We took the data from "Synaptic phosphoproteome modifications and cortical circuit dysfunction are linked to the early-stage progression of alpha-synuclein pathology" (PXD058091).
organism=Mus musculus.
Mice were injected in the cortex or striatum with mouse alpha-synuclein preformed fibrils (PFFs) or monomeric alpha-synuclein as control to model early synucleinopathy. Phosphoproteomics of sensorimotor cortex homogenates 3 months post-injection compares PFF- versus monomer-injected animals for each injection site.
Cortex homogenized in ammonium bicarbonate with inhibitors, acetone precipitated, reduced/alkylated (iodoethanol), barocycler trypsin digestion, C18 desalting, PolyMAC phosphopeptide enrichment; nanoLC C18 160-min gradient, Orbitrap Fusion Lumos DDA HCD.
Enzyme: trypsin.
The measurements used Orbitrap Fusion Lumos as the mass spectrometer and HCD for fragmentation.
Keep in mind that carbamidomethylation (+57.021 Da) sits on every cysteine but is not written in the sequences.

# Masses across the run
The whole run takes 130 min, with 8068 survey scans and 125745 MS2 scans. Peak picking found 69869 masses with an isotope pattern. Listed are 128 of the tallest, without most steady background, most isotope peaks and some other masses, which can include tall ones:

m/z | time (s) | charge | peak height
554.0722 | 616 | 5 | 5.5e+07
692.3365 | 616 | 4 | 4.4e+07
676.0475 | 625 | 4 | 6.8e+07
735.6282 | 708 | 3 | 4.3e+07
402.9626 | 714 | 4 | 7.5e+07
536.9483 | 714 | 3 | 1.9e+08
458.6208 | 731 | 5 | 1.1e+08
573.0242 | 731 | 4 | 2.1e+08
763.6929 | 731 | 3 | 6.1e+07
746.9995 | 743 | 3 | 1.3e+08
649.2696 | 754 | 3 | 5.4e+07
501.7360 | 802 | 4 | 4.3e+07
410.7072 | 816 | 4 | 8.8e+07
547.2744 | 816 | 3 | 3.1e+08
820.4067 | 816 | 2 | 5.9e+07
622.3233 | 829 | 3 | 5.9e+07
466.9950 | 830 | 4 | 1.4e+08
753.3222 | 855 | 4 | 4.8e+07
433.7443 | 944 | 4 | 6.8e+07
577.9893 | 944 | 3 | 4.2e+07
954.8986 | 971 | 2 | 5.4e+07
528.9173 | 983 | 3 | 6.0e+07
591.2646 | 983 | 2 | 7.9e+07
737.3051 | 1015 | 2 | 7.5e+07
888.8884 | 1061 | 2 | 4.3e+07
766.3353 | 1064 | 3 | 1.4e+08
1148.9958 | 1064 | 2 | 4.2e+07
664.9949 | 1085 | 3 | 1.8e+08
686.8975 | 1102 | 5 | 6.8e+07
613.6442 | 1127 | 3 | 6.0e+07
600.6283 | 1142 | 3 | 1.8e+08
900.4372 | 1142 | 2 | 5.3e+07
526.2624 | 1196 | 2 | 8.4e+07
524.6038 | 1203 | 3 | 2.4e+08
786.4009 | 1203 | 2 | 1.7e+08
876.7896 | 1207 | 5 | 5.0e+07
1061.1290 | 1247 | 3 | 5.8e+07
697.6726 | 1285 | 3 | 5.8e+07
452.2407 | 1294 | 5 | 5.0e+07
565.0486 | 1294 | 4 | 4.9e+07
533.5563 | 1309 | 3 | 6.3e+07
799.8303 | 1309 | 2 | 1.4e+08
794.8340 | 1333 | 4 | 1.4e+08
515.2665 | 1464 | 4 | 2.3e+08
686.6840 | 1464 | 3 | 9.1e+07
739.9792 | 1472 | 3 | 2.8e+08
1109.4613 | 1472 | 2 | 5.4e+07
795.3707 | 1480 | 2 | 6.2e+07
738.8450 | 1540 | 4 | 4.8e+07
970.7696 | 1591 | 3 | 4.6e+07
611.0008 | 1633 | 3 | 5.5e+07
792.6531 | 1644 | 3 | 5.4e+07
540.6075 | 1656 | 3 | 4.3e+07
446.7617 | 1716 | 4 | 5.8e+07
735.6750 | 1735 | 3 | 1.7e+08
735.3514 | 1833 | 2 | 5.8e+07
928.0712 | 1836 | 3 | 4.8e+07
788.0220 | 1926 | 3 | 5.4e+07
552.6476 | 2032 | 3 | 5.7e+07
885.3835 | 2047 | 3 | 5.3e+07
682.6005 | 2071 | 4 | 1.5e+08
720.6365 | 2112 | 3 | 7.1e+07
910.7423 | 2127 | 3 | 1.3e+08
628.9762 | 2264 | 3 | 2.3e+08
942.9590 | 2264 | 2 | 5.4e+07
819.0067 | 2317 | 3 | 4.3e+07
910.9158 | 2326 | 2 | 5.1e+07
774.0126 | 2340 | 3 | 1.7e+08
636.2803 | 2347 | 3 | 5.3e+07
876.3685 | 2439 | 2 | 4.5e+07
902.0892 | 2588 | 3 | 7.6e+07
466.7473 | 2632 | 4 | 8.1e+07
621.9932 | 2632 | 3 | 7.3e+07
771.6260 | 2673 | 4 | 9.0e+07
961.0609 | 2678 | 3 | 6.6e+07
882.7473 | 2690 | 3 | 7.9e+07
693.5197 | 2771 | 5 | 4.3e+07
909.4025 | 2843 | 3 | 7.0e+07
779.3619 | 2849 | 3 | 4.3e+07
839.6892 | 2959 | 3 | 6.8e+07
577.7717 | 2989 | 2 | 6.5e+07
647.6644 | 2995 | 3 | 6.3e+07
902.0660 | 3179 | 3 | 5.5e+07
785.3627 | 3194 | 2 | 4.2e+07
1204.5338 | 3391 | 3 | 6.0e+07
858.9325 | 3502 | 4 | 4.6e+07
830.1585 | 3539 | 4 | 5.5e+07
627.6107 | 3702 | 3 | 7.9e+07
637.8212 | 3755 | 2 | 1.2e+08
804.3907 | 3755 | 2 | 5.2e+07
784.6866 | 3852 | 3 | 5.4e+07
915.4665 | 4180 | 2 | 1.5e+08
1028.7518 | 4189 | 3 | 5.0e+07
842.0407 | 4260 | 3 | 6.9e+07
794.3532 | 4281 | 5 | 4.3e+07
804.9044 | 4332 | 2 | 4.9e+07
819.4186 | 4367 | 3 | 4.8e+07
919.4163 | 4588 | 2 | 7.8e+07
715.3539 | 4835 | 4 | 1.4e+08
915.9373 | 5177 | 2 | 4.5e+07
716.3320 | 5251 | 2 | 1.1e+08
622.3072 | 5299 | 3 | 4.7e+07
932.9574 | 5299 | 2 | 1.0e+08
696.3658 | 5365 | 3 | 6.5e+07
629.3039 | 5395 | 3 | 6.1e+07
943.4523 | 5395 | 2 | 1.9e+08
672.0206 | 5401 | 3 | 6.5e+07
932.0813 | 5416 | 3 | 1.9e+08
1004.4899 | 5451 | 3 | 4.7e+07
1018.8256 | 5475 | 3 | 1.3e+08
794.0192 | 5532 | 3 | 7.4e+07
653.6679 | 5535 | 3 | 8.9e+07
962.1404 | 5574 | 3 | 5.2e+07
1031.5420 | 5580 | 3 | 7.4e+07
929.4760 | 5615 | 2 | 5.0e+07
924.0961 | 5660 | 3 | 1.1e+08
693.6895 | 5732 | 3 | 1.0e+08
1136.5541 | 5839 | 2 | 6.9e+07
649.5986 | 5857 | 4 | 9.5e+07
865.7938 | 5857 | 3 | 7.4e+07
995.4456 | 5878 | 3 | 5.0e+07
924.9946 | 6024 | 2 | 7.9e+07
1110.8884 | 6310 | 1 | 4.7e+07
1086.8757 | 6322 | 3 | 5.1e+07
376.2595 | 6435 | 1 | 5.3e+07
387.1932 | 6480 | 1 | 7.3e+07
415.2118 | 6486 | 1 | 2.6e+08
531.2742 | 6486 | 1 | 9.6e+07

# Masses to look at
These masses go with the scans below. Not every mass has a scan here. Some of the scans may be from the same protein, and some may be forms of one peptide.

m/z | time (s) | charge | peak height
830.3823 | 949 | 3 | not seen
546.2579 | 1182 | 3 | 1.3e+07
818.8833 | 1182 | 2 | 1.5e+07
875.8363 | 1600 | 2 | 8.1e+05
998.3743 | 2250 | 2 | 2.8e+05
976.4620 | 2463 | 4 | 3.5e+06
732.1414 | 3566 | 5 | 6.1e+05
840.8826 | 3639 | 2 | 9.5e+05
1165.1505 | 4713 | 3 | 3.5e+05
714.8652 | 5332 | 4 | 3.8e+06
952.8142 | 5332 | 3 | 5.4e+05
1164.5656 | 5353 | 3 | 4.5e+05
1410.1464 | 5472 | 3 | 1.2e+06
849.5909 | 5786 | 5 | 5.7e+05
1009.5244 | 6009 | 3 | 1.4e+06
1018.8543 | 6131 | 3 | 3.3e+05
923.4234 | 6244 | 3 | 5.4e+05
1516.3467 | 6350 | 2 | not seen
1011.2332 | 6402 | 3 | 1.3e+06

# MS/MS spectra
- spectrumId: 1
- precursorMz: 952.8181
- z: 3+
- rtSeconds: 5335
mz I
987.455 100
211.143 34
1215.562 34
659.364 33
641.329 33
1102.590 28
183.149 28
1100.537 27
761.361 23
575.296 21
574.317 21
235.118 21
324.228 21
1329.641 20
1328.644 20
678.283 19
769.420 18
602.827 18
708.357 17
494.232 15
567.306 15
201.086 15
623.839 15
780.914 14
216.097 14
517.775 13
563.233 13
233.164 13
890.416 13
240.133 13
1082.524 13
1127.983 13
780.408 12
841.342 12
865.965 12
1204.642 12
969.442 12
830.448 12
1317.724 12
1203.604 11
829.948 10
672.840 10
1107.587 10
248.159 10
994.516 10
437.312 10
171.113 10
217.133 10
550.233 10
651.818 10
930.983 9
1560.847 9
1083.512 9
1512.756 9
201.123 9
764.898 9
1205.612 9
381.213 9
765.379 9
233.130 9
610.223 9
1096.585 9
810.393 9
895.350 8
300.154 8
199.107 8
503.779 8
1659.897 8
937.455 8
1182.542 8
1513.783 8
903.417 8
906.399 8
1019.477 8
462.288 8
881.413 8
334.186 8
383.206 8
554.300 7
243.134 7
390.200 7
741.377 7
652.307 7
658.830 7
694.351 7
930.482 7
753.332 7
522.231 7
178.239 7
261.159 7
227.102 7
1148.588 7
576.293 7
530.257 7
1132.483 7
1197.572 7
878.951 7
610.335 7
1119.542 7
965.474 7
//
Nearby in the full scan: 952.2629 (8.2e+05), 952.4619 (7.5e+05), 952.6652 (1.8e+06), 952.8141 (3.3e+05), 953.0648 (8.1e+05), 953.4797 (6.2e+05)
Peptide matches:
1) IPLIKS[+79.9663]HNDFVAILDLPEGEHQYK - 0.99
Protein: 5'-AMP-activated protein kinase subunit beta-2 (Prkab2, Q6PAM0)
Annotation:
- 575.296: y(4)
- 761.361: y(6)
- 987.455: y(8)
- 494.232: y(8)²⁺
- 1100.537: y(9)
- 1215.562: y(10)
- 1328.644: y(11)
- 1512.756: y(13)
- 937.455: y(16)²⁺
- 211.143: b(2)
- 324.228: b(3)
- 437.312: b(4)
- 672.840: b(11)²⁺
- 708.357: b(12)²⁺
- 764.898: b(13)²⁺
- 878.951: b(15)²⁺
- 969.442: y(8)-H2O
- 1082.524: y(9)-H2O
- 1083.512: y(9)-NH3
- 1197.572: y(10)-H2O
- 574.317: b(10)-H3PO4²⁺
- 1317.724: b(12)-H3PO4
- 659.364: b(12)-H3PO4²⁺
- 183.149: a(2)
- 171.113: int VA
- 199.107: int PE-CO
- 227.102: int PE
- 678.283: int PEGEHQ
- 1329.641: y(11) 13C

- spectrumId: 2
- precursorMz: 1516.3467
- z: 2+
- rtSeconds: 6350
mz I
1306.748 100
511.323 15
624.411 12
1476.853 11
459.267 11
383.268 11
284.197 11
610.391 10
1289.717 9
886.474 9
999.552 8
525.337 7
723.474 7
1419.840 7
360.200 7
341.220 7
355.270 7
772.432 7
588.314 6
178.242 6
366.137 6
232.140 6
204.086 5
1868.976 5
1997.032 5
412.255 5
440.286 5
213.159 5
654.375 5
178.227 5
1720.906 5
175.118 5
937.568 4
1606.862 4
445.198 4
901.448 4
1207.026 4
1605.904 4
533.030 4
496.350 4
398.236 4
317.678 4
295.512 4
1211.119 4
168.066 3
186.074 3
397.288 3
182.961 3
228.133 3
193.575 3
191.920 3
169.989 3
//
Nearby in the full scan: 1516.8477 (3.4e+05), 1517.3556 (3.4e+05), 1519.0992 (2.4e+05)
Peptide matches:
1) IVAVIGAVVDVQFDEGLPPILNALEVQGR - 0.99
Protein: ATP synthase F(1) complex catalytic subunit beta, mitochondrial (Atp5f1b, P56480)
Annotation:
- 175.118: y(1)
- 232.140: y(2)
- 360.200: y(3)
- 459.267: y(4)
- 588.314: y(5)
- 772.432: y(7)
- 886.474: y(8)
- 999.552: y(9)
- 1306.748: y(12)
- 1419.840: y(13)
- 1476.853: y(14)
- 1605.904: y(15)
- 1720.906: y(16)
- 213.159: b(2)
- 284.197: b(3)
- 383.268: b(4)
- 496.350: b(5)
- 624.411: b(7)
- 723.474: b(8)
- 937.568: b(10)
- 1289.717: y(12)-NH3
- 355.270: a(4)
- 228.133: int VQ
- 341.220: int ILN
- 412.255: int ILNA

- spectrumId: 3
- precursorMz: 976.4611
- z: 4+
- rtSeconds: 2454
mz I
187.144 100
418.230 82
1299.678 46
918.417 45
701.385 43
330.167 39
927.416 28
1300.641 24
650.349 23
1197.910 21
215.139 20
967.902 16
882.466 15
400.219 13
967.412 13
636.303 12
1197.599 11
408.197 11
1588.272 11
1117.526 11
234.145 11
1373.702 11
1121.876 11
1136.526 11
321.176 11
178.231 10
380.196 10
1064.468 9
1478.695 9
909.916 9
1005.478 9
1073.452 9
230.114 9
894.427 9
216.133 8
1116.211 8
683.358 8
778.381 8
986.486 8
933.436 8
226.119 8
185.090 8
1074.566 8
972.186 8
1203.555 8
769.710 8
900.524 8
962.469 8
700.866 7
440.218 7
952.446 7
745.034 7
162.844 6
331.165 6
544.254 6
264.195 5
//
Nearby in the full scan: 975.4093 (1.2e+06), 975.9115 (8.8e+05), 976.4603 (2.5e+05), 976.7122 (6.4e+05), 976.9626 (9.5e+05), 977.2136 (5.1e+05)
Peptide matches:
1) TIDLGAAAHYTGDKAS[+79.9663]PDQNASTHTPQSSAKPSVPSSK - 0.60
2) TIDLGAAAHYTGDKASPDQNAS[+79.9663]THTPQSSAKPSVPSSK - 0.10
3) TIDLGAAAHYT[+79.9663]GDKASPDQNASTHTPQSSAKPSVPSSK - 0.10
4) TIDLGAAAHY[+79.9663]TGDKASPDQNASTHTPQSSAKPSVPSSK - 0.05
Protein: Clathrin interactor 1 (Clint1, Q99KN9)
Annotation (top candidate):
- 234.145: y(2)
- 321.176: y(3)
- 418.230: y(4)
- 701.385: y(7)
- 900.524: y(9)
- 1074.566: y(11)
- 1299.678: y(13)
- 650.349: y(13)²⁺
- 700.866: y(14)²⁺
- 215.139: b(2)
- 330.167: b(3)
- 216.133: y(2)-H2O
- 400.219: y(4)-H2O
- 1117.526: y(22)-NH3²⁺
- 187.144: a(2)
- 185.090: int PS
- 226.119: int PQ

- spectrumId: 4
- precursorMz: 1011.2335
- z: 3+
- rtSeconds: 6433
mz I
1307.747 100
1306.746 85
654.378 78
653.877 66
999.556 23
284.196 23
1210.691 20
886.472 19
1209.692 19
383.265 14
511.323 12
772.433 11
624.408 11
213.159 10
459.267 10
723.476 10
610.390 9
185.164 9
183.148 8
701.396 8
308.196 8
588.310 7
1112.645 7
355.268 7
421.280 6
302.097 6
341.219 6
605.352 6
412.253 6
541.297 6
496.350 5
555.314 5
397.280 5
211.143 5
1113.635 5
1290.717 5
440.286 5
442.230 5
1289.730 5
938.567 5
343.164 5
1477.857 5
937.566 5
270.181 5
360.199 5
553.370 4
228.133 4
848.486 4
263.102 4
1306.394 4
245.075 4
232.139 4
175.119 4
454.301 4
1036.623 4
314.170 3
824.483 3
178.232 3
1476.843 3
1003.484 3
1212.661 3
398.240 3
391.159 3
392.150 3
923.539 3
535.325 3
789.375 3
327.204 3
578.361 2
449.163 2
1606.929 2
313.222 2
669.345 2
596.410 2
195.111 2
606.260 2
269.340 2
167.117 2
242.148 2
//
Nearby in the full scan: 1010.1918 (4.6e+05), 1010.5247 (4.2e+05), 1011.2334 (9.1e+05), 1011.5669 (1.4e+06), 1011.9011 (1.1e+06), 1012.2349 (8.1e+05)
The same neutral mass as scan 2, at another charge. Recurring here: that scan's y(3), y(4), y(5), y(7), y(8), y(9), y(12) and y(14).
Peptide matches:
1) IVAVIGAVVDVQFDEGLPPILNALEVQGR - 0.99
Protein: ATP synthase F(1) complex catalytic subunit beta, mitochondrial (Atp5f1b, P56480)
Annotation:
- 175.119: y(1)
- 232.139: y(2)
- 360.199: y(3)
- 459.267: y(4)
- 588.310: y(5)
- 701.396: y(6)
- 772.433: y(7)
- 886.472: y(8)
- 999.556: y(9)
- 1112.645: y(10)
- 1209.692: y(11)
- 605.352: y(11)²⁺
- 1306.746: y(12)
- 653.877: y(12)²⁺
- 1476.843: y(14)
- 213.159: b(2)
- 284.196: b(3)
- 383.265: b(4)
- 496.350: b(5)
- 553.370: b(6)
- 624.408: b(7)
- 723.476: b(8)
- 937.566: b(10)
- 1289.730: y(12)-NH3
- 185.164: a(2)
- 355.268: a(4)
- 596.410: a(7)
- 167.117: int PP-CO
- 183.148: int LP-CO
- 195.111: int PP
- 211.143: int LP
- 228.133: int VQ
- 242.148: int IGA
- 245.075: int DE
- 263.102: int FD
- 270.181: int VAV
- 302.097: int DEG
- 308.196: int LPP
- 314.170: int VVD
- 327.204: int GAVV
- 341.219: int ILN
- 391.159: int QFD
- 412.253: int ILNA
- 421.280: int LPPI
- 442.230: int VDVQ
- 449.163: int FDEG
- 535.325: int PPILN
- 654.378: y(12)²⁺ 13C
- 938.567: b(10) 13C
- 1210.691: y(11) 13C
- 1307.747: y(12) 13C
- 1477.857: y(14) 13C

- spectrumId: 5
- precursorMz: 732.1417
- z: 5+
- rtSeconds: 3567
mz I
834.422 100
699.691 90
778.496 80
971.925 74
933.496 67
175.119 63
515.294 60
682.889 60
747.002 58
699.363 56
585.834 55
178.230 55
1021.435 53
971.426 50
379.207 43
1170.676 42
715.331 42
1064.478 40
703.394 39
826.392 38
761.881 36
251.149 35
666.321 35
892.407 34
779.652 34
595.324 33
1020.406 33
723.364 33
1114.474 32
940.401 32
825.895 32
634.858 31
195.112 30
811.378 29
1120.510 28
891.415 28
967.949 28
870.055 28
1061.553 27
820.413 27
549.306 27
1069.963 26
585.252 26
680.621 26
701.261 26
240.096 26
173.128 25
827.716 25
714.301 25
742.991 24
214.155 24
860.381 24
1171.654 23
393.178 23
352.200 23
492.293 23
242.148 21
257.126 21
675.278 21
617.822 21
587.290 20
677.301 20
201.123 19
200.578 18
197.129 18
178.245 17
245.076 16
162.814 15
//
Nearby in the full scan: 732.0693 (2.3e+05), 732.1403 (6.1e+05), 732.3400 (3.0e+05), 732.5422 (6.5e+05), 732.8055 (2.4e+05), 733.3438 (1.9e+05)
Peptide matches:
1) IHQIGPGMVQQIQSVCMECQGHGERIS[+79.9663]PKDR with an M+1 precursor - 0.95
Protein: DnaJ homolog subfamily A member 1 (Dnaja1, P63037)
Annotation:
- 175.119: y(1)
- 515.294: y(4)
- 666.321: y(11)²⁺
- 940.401: y(15)²⁺
- 1020.406: y(16)²⁺
- 680.621: y(16)³⁺
- 1069.963: y(17)²⁺
- 251.149: b(2)
- 379.207: b(3)
- 492.293: b(4)
- 549.306: b(5)
- 703.394: b(7)
- 352.200: b(7)²⁺
- 834.422: b(8)
- 933.496: b(9)
- 1061.553: b(10)
- 1120.510: y(9)-NH3
- 825.895: y(14)-H3PO4²⁺
- 891.415: y(15)-H3PO4²⁺
- 971.426: y(16)-H3PO4²⁺
- 1064.478: y(18)-H3PO4²⁺
- 826.392: y(14)-H3PO4²⁺ 13C
- 971.925: y(16)-H3PO4²⁺ 13C

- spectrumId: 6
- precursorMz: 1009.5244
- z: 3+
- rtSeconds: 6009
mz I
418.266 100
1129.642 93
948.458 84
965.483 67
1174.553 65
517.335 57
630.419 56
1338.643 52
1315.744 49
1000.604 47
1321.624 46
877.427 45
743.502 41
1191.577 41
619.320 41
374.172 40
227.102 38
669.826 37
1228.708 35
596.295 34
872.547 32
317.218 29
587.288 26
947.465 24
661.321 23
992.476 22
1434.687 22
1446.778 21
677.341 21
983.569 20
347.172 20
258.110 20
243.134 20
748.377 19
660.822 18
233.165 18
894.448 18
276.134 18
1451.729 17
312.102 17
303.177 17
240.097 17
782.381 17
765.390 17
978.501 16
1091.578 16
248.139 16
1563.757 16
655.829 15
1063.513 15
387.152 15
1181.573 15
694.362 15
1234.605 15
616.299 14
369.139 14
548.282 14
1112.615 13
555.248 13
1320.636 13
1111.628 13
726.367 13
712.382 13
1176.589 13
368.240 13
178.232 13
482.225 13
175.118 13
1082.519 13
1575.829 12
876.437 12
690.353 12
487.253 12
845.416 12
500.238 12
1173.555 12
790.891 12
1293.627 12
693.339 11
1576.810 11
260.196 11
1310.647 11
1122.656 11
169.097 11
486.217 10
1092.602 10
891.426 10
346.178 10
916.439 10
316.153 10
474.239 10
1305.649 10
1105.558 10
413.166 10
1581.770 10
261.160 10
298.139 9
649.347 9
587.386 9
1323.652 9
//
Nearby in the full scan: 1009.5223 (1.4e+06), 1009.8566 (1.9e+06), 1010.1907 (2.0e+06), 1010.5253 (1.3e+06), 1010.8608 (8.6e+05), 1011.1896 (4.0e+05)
Peptide matches:
1) QFAPIHAEAPEFIEMSVEQEILVTGIK - 0.99
Protein: ATP synthase F(1) complex catalytic subunit beta, mitochondrial (Atp5f1b, P56480)
Annotation:
- 260.196: y(2)
- 317.218: y(3)
- 418.266: y(4)
- 517.335: y(5)
- 630.419: y(6)
- 743.502: y(7)
- 872.547: y(8)
- 1000.604: y(9)
- 1129.642: y(10)
- 1228.708: y(11)
- 1315.744: y(12)
- 1446.778: y(13)
- 1575.829: y(14)
- 276.134: b(2)
- 347.172: b(3)
- 694.362: b(6)
- 894.448: b(8)
- 965.483: b(9)
- 1191.577: b(11)
- 596.295: b(11)²⁺
- 1338.643: b(12)
- 669.826: b(12)²⁺
- 1451.729: b(13)
- 726.367: b(13)²⁺
- 790.891: b(14)²⁺
- 983.569: y(9)-NH3
- 1111.628: y(10)-H2O
- 1112.615: y(10)-NH3
- 677.341: b(6)-NH3
- 748.377: b(7)-NH3
- 876.437: b(8)-H2O
- 877.427: b(8)-NH3
- 947.465: b(9)-H2O
- 948.458: b(9)-NH3
- 474.239: b(9)-H2O²⁺
- 1173.555: b(11)-H2O
- 1174.553: b(11)-NH3
- 587.288: b(11)-H2O²⁺
- 1320.636: b(12)-H2O
- 1321.624: b(12)-NH3
- 660.822: b(12)-H2O²⁺
- 661.321: b(12)-NH3²⁺
- 1563.757: b(14)-NH3
- 782.381: b(14)-NH3²⁺
- 248.139: a(2)
- 1310.647: a(12)
- 169.097: int AP
- 227.102: int PE
- 233.165: int FI-CO
- 240.097: int EQ-H2O
- 243.134: int IE
- 258.110: int EQ
- 261.160: int FI
- 298.139: int EAP
- 316.153: int SVE
- 369.139: int EQE-H2O
- 374.172: int PEF
- 387.152: int EQE
- 486.217: int VEQE
- 487.253: int PEFI
- 500.238: int EQEI
- 548.282: int PIHAE
- 616.299: int PEFIE
- 619.320: int PIHAEA

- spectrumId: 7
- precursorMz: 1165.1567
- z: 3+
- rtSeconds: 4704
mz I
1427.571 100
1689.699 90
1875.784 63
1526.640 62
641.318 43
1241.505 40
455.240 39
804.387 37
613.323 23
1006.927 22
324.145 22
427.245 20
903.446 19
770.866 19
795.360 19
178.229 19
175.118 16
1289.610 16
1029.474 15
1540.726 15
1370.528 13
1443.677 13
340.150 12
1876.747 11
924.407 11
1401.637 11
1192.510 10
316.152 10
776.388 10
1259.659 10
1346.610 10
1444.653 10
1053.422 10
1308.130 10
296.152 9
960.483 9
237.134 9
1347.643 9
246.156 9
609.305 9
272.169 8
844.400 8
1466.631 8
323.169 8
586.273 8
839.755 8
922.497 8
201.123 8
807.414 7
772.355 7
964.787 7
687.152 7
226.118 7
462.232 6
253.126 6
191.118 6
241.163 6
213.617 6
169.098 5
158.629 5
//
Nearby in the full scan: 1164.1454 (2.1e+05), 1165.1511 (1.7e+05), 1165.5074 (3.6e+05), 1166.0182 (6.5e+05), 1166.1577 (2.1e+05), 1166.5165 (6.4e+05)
Peptide matches:
1) LDSMESSETSCRDLSSS[+79.9663]PPGPYGQEMYVFR with an M+1 precursor - 0.30
2) LDSMES[+79.9663]SETSCRDLSSSPPGPYGQEMYVFR with an M+1 precursor - 0.15
3) LDSMESSETSCRDLS[+79.9663]SSPPGPYGQEMYVFR with an M+1 precursor - 0.10
4) LDSMESS[+79.9663]ETSCRDLSSSPPGPYGQEMYVFR with an M+1 precursor - 0.10
Protein: 5'-AMP-activated protein kinase subunit beta-2 (Prkab2, Q6PAM0), if the peptide is right
Annotation (top candidate):
- 175.118: y(1)
- 844.400: y(6)
- 1029.474: y(8)
- 1289.610: y(10)
- 1346.610: y(11)
- 1443.677: y(12)
- 1540.726: y(13)
- 770.866: y(13)²⁺
- 316.152: b(3)
- 1689.699: y(14)-H2O
- 1053.422: b(20)-H3PO4²⁺
- 201.123: a(2)

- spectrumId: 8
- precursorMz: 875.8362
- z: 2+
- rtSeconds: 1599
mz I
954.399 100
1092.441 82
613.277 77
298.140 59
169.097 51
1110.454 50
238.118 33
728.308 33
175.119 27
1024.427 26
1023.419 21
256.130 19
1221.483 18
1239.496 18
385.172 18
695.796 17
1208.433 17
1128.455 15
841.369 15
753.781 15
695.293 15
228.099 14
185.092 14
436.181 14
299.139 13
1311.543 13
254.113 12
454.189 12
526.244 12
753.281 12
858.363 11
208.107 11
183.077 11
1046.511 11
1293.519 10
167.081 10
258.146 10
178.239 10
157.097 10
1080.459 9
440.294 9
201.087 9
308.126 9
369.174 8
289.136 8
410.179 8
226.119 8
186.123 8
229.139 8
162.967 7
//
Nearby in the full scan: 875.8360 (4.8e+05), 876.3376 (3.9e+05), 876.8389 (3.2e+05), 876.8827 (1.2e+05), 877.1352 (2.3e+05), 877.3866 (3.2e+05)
Peptide matches:
1) ASSPAESS[+79.9663]PEDSGYMR - 0.98
Protein: Insulin receptor substrate 2 (Irs2, P81122)
Annotation:
- 175.119: y(1)
- 526.244: y(4)
- 613.277: y(5)
- 728.308: y(6)
- 954.399: y(8)
- 1208.433: y(10)
- 753.281: y(13)²⁺
- 289.136: y(2)-NH3
- 1023.419: y(9)-H3PO4
- 1110.454: y(10)-H3PO4
- 1239.496: y(11)-H3PO4
- 228.099: b(3)-H2O
- 238.118: int SPA-H2O
- 256.130: int SPA
- 298.140: int PAE
- 308.126: int SGY
- 385.172: int SPAE
- 753.781: y(13)²⁺ 13C
- 1024.427: y(9)-H3PO4 13C

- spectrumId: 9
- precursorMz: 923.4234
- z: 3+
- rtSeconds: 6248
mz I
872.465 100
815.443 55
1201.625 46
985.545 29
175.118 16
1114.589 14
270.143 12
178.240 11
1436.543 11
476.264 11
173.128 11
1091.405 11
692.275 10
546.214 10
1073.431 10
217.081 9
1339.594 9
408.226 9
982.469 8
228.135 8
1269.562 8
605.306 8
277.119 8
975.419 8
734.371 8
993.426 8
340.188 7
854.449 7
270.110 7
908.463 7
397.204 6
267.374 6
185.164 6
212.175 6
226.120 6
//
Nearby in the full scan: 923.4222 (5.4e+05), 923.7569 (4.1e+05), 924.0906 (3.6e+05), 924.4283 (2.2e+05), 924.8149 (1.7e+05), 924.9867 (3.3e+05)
Peptide matches:
1) KGS[+79.9663]LS[+79.9663]IEDTFESISELGPLELMGR - 0.50
2) KGSLS[+79.9663]IEDT[+79.9663]FESISELGPLELMGR - 0.20
3) KGS[+79.9663]LSIEDT[+79.9663]FESISELGPLELMGR - 0.15
Protein: Synaptotagmin-12 (Syt12, Q920N7)
Annotation (top candidate):
- 175.118: y(1)
- 476.264: y(4)
- 605.306: y(5)
- 815.443: y(7)
- 408.226: y(7)²⁺
- 872.465: y(8)
- 985.545: y(9)
- 1114.589: y(10)
- 1201.625: y(11)
- 1091.405: b(9)
- 854.449: y(8)-H2O
- 993.426: b(9)-H3PO4
- 1436.543: b(12)-H2O
- 217.081: int DT
- 277.119: int FE
- 340.188: int PLE
- 397.204: int ELGP

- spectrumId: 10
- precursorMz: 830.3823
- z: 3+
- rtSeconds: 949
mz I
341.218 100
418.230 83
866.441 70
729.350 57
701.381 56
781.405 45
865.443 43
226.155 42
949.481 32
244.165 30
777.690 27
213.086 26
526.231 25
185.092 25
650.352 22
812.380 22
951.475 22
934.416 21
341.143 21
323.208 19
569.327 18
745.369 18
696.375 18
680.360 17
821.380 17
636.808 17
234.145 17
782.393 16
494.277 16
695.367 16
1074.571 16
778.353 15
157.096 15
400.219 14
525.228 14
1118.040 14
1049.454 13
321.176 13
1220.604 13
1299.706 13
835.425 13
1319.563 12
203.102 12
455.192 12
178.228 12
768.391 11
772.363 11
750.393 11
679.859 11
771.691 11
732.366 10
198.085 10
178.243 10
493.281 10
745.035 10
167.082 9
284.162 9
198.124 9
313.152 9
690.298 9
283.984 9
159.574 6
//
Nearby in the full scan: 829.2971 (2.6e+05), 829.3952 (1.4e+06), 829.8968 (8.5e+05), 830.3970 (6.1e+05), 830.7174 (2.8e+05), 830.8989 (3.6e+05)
Peptide matches:
1) AS[+79.9663]PDQNASTHTPQSSAKPSVPSSK - 0.45
2) ASPDQNASTHT[+79.9663]PQSSAKPSVPSSK - 0.25
3) ASPDQNAS[+79.9663]THTPQSSAKPSVPSSK - 0.15
4) ASPDQNAST[+79.9663]HTPQSSAKPSVPSSK - 0.05
Protein: Clathrin interactor 1 (Clint1, Q99KN9)
Annotation (top candidate):
- 234.145: y(2)
- 321.176: y(3)
- 418.230: y(4)
- 701.381: y(7)
- 494.277: y(10)²⁺
- 1074.571: y(11)
- 650.352: y(13)²⁺
- 400.219: y(4)-H2O
- 284.162: int PSV
- 313.152: int PQS
- 341.143: int PDQ
- 455.192: int PDQN

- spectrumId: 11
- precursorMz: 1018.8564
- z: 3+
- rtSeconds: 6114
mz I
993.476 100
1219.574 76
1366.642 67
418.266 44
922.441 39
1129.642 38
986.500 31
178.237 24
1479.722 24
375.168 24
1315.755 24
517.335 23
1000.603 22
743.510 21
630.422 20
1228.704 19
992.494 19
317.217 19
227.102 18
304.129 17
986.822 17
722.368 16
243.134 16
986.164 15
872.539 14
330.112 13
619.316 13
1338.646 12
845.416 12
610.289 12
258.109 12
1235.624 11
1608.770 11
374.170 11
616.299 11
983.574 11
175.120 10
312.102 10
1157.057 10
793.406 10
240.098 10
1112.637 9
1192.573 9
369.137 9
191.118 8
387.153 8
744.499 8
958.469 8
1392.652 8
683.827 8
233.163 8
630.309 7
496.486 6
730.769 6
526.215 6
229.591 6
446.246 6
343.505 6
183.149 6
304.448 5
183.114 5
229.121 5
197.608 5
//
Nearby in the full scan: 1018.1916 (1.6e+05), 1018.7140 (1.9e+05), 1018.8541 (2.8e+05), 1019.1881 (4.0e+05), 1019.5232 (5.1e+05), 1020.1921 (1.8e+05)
Against scan 6, this peptide measures about 28.00 Da heavier. The peaks in common include that scan's y(5), y(6), y(7), y(8), y(9), y(10), y(11) and y(12). Moved by the same mass: scan 6's b(2) to 304.129, b(3) to 375.168, b(6) to 722.368, b(8) to 922.441, b(9) to 993.476.
Peptide matches:
1) [+27.9949]-QFAPIHAEAPEFIEMSVEQEILVTGIK - 0.90
Protein: ATP synthase F(1) complex catalytic subunit beta, mitochondrial (Atp5f1b, P56480)
Annotation:
- 317.217: y(3)
- 418.266: y(4)
- 517.335: y(5)
- 630.422: y(6)
- 743.510: y(7)
- 872.539: y(8)
- 1000.603: y(9)
- 1129.642: y(10)
- 1228.704: y(11)
- 1315.755: y(12)
- 1235.624: y(22)²⁺
- 304.129: b(2)
- 375.168: b(3)
- 722.368: b(6)
- 793.406: b(7)
- 922.441: b(8)
- 993.476: b(9)
- 1219.574: b(11)
- 610.289: b(11)²⁺
- 1366.642: b(12)
- 683.827: b(12)²⁺
- 1479.722: b(13)
- 1608.770: b(14)
- 983.574: y(9)-NH3
- 1112.637: y(10)-NH3
- 1338.646: a(12)
- 227.102: int PE
- 240.098: int EQ-H2O
- 243.134: int IE
- 258.109: int EQ
- 369.137: int EQE-H2O
- 374.170: int PEF
- 387.153: int EQE
- 616.299: int PEFIE
- 619.316: int PIHAEA

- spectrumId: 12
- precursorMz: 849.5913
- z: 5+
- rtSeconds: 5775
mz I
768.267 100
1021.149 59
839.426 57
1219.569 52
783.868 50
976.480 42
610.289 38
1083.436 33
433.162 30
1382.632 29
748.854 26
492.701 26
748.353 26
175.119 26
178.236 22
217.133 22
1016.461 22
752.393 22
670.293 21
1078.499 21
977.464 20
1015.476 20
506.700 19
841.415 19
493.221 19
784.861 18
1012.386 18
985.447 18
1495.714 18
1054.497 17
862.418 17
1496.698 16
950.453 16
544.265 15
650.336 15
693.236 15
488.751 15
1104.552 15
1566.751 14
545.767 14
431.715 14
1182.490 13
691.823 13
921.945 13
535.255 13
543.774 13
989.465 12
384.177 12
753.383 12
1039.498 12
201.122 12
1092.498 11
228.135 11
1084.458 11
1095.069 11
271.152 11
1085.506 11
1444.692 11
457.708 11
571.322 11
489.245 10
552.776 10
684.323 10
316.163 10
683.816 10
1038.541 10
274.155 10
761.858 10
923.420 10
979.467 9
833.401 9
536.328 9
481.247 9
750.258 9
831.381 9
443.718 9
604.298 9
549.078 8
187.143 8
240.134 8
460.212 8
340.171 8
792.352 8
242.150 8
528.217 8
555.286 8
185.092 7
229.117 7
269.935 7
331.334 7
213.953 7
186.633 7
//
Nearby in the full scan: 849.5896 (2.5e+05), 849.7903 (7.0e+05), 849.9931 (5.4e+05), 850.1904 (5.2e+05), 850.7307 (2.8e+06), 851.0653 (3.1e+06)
Peptide matches:
1) RNS[+79.9663]DSAGPFAVPDHLRQDVEEFEALYDQHSSEYVVR with an M+1 precursor - 0.85
2) RNSDS[+79.9663]AGPFAVPDHLRQDVEEFEALYDQHSSEYVVR with an M+1 precursor - 0.15
Protein: E3 ubiquitin-protein ligase TTC3 (Ttc3, O88196)
Annotation (top candidate):
- 175.119: y(1)
- 536.328: y(4)
- 752.393: y(6)
- 839.426: y(7)
- 976.480: y(8)
- 488.751: y(8)²⁺
- 1104.552: y(9)
- 552.776: y(9)²⁺
- 1219.569: y(10)
- 610.289: y(10)²⁺
- 1382.632: y(11)
- 691.823: y(11)²⁺
- 1495.714: y(12)
- 748.353: y(12)²⁺
- 1566.751: y(13)
- 783.868: y(13)²⁺
- 921.945: y(15)²⁺
- 950.453: y(23)³⁺
- 1021.149: y(25)³⁺
- 271.152: b(2)
- 768.267: b(7)
- 433.162: b(8)²⁺
- 1012.386: b(9)
- 506.700: b(9)²⁺
- 1083.436: b(10)
- 1182.490: b(11)
- 543.774: y(9)-H2O²⁺
- 544.265: y(9)-NH3²⁺
- 977.464: y(16)-H2O²⁺
- 340.171: b(3)-H3PO4
- 693.236: b(6)-H2O
- 670.293: b(7)-H3PO4
- 750.258: b(7)-H2O
- 384.177: b(8)-H3PO4²⁺
- 457.708: b(9)-H3PO4²⁺
- 985.447: b(10)-H3PO4
- 493.221: b(10)-H3PO4²⁺
- 201.122: int VE-CO
- 229.117: int VE
- 316.163: int PFA
- 748.854: y(12)²⁺ 13C

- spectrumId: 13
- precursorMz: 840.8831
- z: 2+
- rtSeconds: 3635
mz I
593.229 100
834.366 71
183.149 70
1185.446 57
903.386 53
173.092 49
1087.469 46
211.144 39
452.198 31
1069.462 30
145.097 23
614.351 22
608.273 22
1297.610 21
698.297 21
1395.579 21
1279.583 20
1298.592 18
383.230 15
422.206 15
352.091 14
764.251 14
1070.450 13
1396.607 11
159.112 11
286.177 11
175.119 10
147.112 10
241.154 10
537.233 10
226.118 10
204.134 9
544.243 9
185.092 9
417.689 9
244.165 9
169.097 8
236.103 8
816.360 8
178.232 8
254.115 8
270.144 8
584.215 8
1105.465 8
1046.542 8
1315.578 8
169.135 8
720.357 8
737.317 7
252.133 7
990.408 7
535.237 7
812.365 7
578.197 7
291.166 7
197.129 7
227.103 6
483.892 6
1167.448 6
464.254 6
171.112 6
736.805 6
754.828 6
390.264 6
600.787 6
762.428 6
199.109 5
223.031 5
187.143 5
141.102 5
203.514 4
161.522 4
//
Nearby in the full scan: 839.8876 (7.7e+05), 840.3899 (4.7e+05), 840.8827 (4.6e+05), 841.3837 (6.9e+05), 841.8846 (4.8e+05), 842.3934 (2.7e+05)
Peptide matches:
1) TAIPLPSS[+79.9663]PEADMSGK - 0.98
Protein: NUAK family SNF1-like kinase 1 (Nuak1, Q641K5)
Annotation:
- 147.112: y(1)
- 204.134: y(2)
- 291.166: y(3)
- 422.206: y(4)
- 537.233: y(5)
- 608.273: y(6)
- 737.317: y(7)
- 834.366: y(8)
- 417.689: y(8)²⁺
- 1185.446: y(11)
- 593.229: y(11)²⁺
- 1395.579: y(13)
- 698.297: y(13)²⁺
- 754.828: y(14)²⁺
- 173.092: b(2)
- 286.177: b(3)
- 383.230: b(4)
- 816.360: y(8)-H2O
- 903.386: y(9)-H3PO4
- 452.198: y(9)-H3PO4²⁺
- 990.408: y(10)-H3PO4
- 1087.469: y(11)-H3PO4
- 1167.448: y(11)-H2O
- 544.243: y(11)-H3PO4²⁺
- 584.215: y(11)-H2O²⁺
- 600.787: y(12)-H3PO4²⁺
- 1297.610: y(13)-H3PO4
- 1046.542: b(11)-H3PO4
- 145.097: a(2)
- 183.149: int IP-CO
- 185.092: int PS
- 199.109: int PE-CO
- 211.144: int IP
- 227.103: int PE
- 352.091: int PSS[+79.9663]

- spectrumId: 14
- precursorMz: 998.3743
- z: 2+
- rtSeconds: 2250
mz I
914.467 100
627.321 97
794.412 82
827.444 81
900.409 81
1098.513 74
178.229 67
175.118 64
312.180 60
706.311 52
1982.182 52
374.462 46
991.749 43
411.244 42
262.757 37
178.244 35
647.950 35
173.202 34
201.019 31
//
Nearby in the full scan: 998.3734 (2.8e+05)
Peptide matches:
1) IGSMS[+79.9663]DES[+79.9663]DSSLSEVHR - 0.55
2) IGS[+79.9663]MSDES[+79.9663]DSSLSEVHR - 0.30
Protein: a variant or close relative of Kinesin-like protein KIF21A (Kif21a, Q9QXL2)
Annotation (top candidate):
- 175.118: y(1)
- 312.180: y(2)
- 411.244: y(3)
- 627.321: y(5)
- 827.444: y(7)
- 914.467: y(8)
- 1098.513: y(10)-H3PO4

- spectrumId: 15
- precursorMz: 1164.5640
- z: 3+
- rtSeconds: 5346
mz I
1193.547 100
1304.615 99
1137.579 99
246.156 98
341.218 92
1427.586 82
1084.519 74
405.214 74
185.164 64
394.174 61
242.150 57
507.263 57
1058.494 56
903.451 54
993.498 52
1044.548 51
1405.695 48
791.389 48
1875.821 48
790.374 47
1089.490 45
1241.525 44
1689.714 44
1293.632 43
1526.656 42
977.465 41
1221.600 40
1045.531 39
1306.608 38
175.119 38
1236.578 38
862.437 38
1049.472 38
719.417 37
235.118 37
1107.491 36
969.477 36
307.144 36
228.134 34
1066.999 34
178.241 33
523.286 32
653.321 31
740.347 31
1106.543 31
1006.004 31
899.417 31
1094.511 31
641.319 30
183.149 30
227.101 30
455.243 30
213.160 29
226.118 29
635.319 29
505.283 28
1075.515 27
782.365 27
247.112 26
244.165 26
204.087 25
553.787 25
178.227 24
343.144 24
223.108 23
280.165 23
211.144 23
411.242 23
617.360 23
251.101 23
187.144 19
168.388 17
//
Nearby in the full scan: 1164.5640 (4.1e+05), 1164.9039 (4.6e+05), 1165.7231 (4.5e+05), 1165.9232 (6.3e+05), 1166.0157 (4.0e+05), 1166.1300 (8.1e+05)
Peptide matches:
1) VLQYLQQETQATHCCLLLVSEDNLQLSCK - 0.90
Protein: cGMP-dependent 3',5'-cyclic phosphodiesterase (Pde2a, Q922S4)
Annotation:
- 307.144: y(2)
- 394.174: y(3)
- 507.263: y(4)
- 635.319: y(5)
- 862.437: y(7)
- 977.465: y(8)
- 1193.547: y(10)
- 1405.695: y(12)
- 213.160: b(2)
- 341.218: b(3)
- 617.360: b(5)
- 1089.490: y(9)-NH3
- 1236.578: y(21)-H2O²⁺
- 1306.608: b(22)-H2O²⁺
- 185.164: a(2)
- 405.214: int LQY

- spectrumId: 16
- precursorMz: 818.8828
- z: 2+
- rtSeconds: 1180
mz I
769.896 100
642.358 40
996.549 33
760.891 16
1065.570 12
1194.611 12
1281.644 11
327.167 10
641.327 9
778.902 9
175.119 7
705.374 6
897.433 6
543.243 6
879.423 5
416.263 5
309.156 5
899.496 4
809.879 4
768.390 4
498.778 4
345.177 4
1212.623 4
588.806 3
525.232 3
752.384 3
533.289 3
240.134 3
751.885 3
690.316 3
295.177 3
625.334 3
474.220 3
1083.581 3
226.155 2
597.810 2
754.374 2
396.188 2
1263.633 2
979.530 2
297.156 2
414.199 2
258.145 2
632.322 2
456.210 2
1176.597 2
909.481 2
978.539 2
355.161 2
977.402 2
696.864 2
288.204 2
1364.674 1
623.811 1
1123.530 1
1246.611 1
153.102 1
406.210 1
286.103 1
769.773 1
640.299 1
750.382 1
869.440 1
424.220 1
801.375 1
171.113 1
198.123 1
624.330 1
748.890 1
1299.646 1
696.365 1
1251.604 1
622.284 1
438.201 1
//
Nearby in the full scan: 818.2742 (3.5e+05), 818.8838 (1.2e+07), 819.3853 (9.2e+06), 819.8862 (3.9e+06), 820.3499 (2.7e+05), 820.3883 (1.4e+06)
Peptide matches:
1) [+42.0106]-SKSES[+79.9663]PKEPEQLR - 0.99
Protein: Heterogeneous nuclear ribonucleoprotein A1 (Hnrnpa1, P49312)
Annotation:
- 175.119: y(1)
- 288.204: y(2)
- 416.263: y(3)
- 642.358: y(5)
- 899.496: y(7)
- 996.549: y(8)
- 498.778: y(8)²⁺
- 690.316: y(11)²⁺
- 258.145: b(2)
- 345.177: b(3)
- 474.220: b(4)
- 625.334: y(5)-NH3
- 978.539: y(8)-H2O
- 979.530: y(8)-NH3
- 1065.570: y(9)-H3PO4
- 533.289: y(9)-H3PO4²⁺
- 1194.611: y(10)-H3PO4
- 597.810: y(10)-H3PO4²⁺
- 1281.644: y(11)-H3PO4
- 641.327: y(11)-H3PO4²⁺
- 705.374: y(12)-H3PO4²⁺
- 240.134: b(2)-H2O
- 327.167: b(3)-H2O
- 456.210: b(4)-H2O
- 543.243: b(5)-H3PO4
- 640.299: b(6)-H3PO4
- 768.390: b(7)-H3PO4
- 897.433: b(8)-H3PO4
- 977.402: b(8)-H2O
- 1123.530: b(10)-H3PO4
- 1364.674: b(12)-H3PO4
- 769.896: precursor-H3PO4²⁺
- 809.879: precursor-H2O²⁺
- 226.155: int PK
- 355.161: int PEQ

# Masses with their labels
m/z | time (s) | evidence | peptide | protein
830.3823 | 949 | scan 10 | AS[+79.9663]PDQNASTHTPQSSAKPSVPSSK (site uncertain) | Clint1
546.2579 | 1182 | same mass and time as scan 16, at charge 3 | [+42.0106]-SKSES[+79.9663]PKEPEQLR | Hnrnpa1
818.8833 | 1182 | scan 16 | [+42.0106]-SKSES[+79.9663]PKEPEQLR | Hnrnpa1
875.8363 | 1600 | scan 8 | ASSPAESS[+79.9663]PEDSGYMR | Irs2
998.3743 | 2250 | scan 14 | IGSMS[+79.9663]DES[+79.9663]DSSLSEVHR (site uncertain) | a variant or close relative of Kif21a
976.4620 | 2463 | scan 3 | TIDLGAAAHYTGDKAS[+79.9663]PDQNASTHTPQSSAKPSVPSSK (site uncertain) | Clint1
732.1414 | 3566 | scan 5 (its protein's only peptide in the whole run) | IHQIGPGMVQQIQSVCMECQGHGERIS[+79.9663]PKDR with an M+1 precursor | Dnaja1 (rests on one peptide)
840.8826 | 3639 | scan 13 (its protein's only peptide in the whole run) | TAIPLPSS[+79.9663]PEADMSGK | Nuak1 (rests on one peptide)
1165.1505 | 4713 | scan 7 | LDSMESSETSCRDLSSS[+79.9663]PPGPYGQEMYVFR with an M+1 precursor (only a guess) | Prkab2, if the peptide is right
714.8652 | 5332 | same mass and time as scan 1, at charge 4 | IPLIKS[+79.9663]HNDFVAILDLPEGEHQYK | Prkab2
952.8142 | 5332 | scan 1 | IPLIKS[+79.9663]HNDFVAILDLPEGEHQYK | Prkab2
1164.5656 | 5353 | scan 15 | VLQYLQQETQATHCCLLLVSEDNLQLSCK | Pde2a
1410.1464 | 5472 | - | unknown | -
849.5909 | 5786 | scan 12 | RNS[+79.9663]DSAGPFAVPDHLRQDVEEFEALYDQHSSEYVVR with an M+1 precursor (site uncertain) | Ttc3
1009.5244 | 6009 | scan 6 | QFAPIHAEAPEFIEMSVEQEILVTGIK | Atp5f1b
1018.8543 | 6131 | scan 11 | [+27.9949]-QFAPIHAEAPEFIEMSVEQEILVTGIK | Atp5f1b
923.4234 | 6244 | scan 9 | KGS[+79.9663]LS[+79.9663]IEDTFESISELGPLELMGR (site uncertain) | Syt12
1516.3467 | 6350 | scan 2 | IVAVIGAVVDVQFDEGLPPILNALEVQGR | Atp5f1b
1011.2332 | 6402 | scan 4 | IVAVIGAVVDVQFDEGLPPILNALEVQGR | Atp5f1b

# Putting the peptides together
- Scans 2, 4, 6 and 11: 2 peptides of ATP synthase F(1) complex catalytic subunit beta, mitochondrial (Atp5f1b, P56480). These scans cover residues 63-91 and 162-188 of its 529 residues.
- Scans 3 and 10: 2 peptides of Clathrin interactor 1 (Clint1, Q99KN9). These scans cover residues 292-329 of its 631 residues.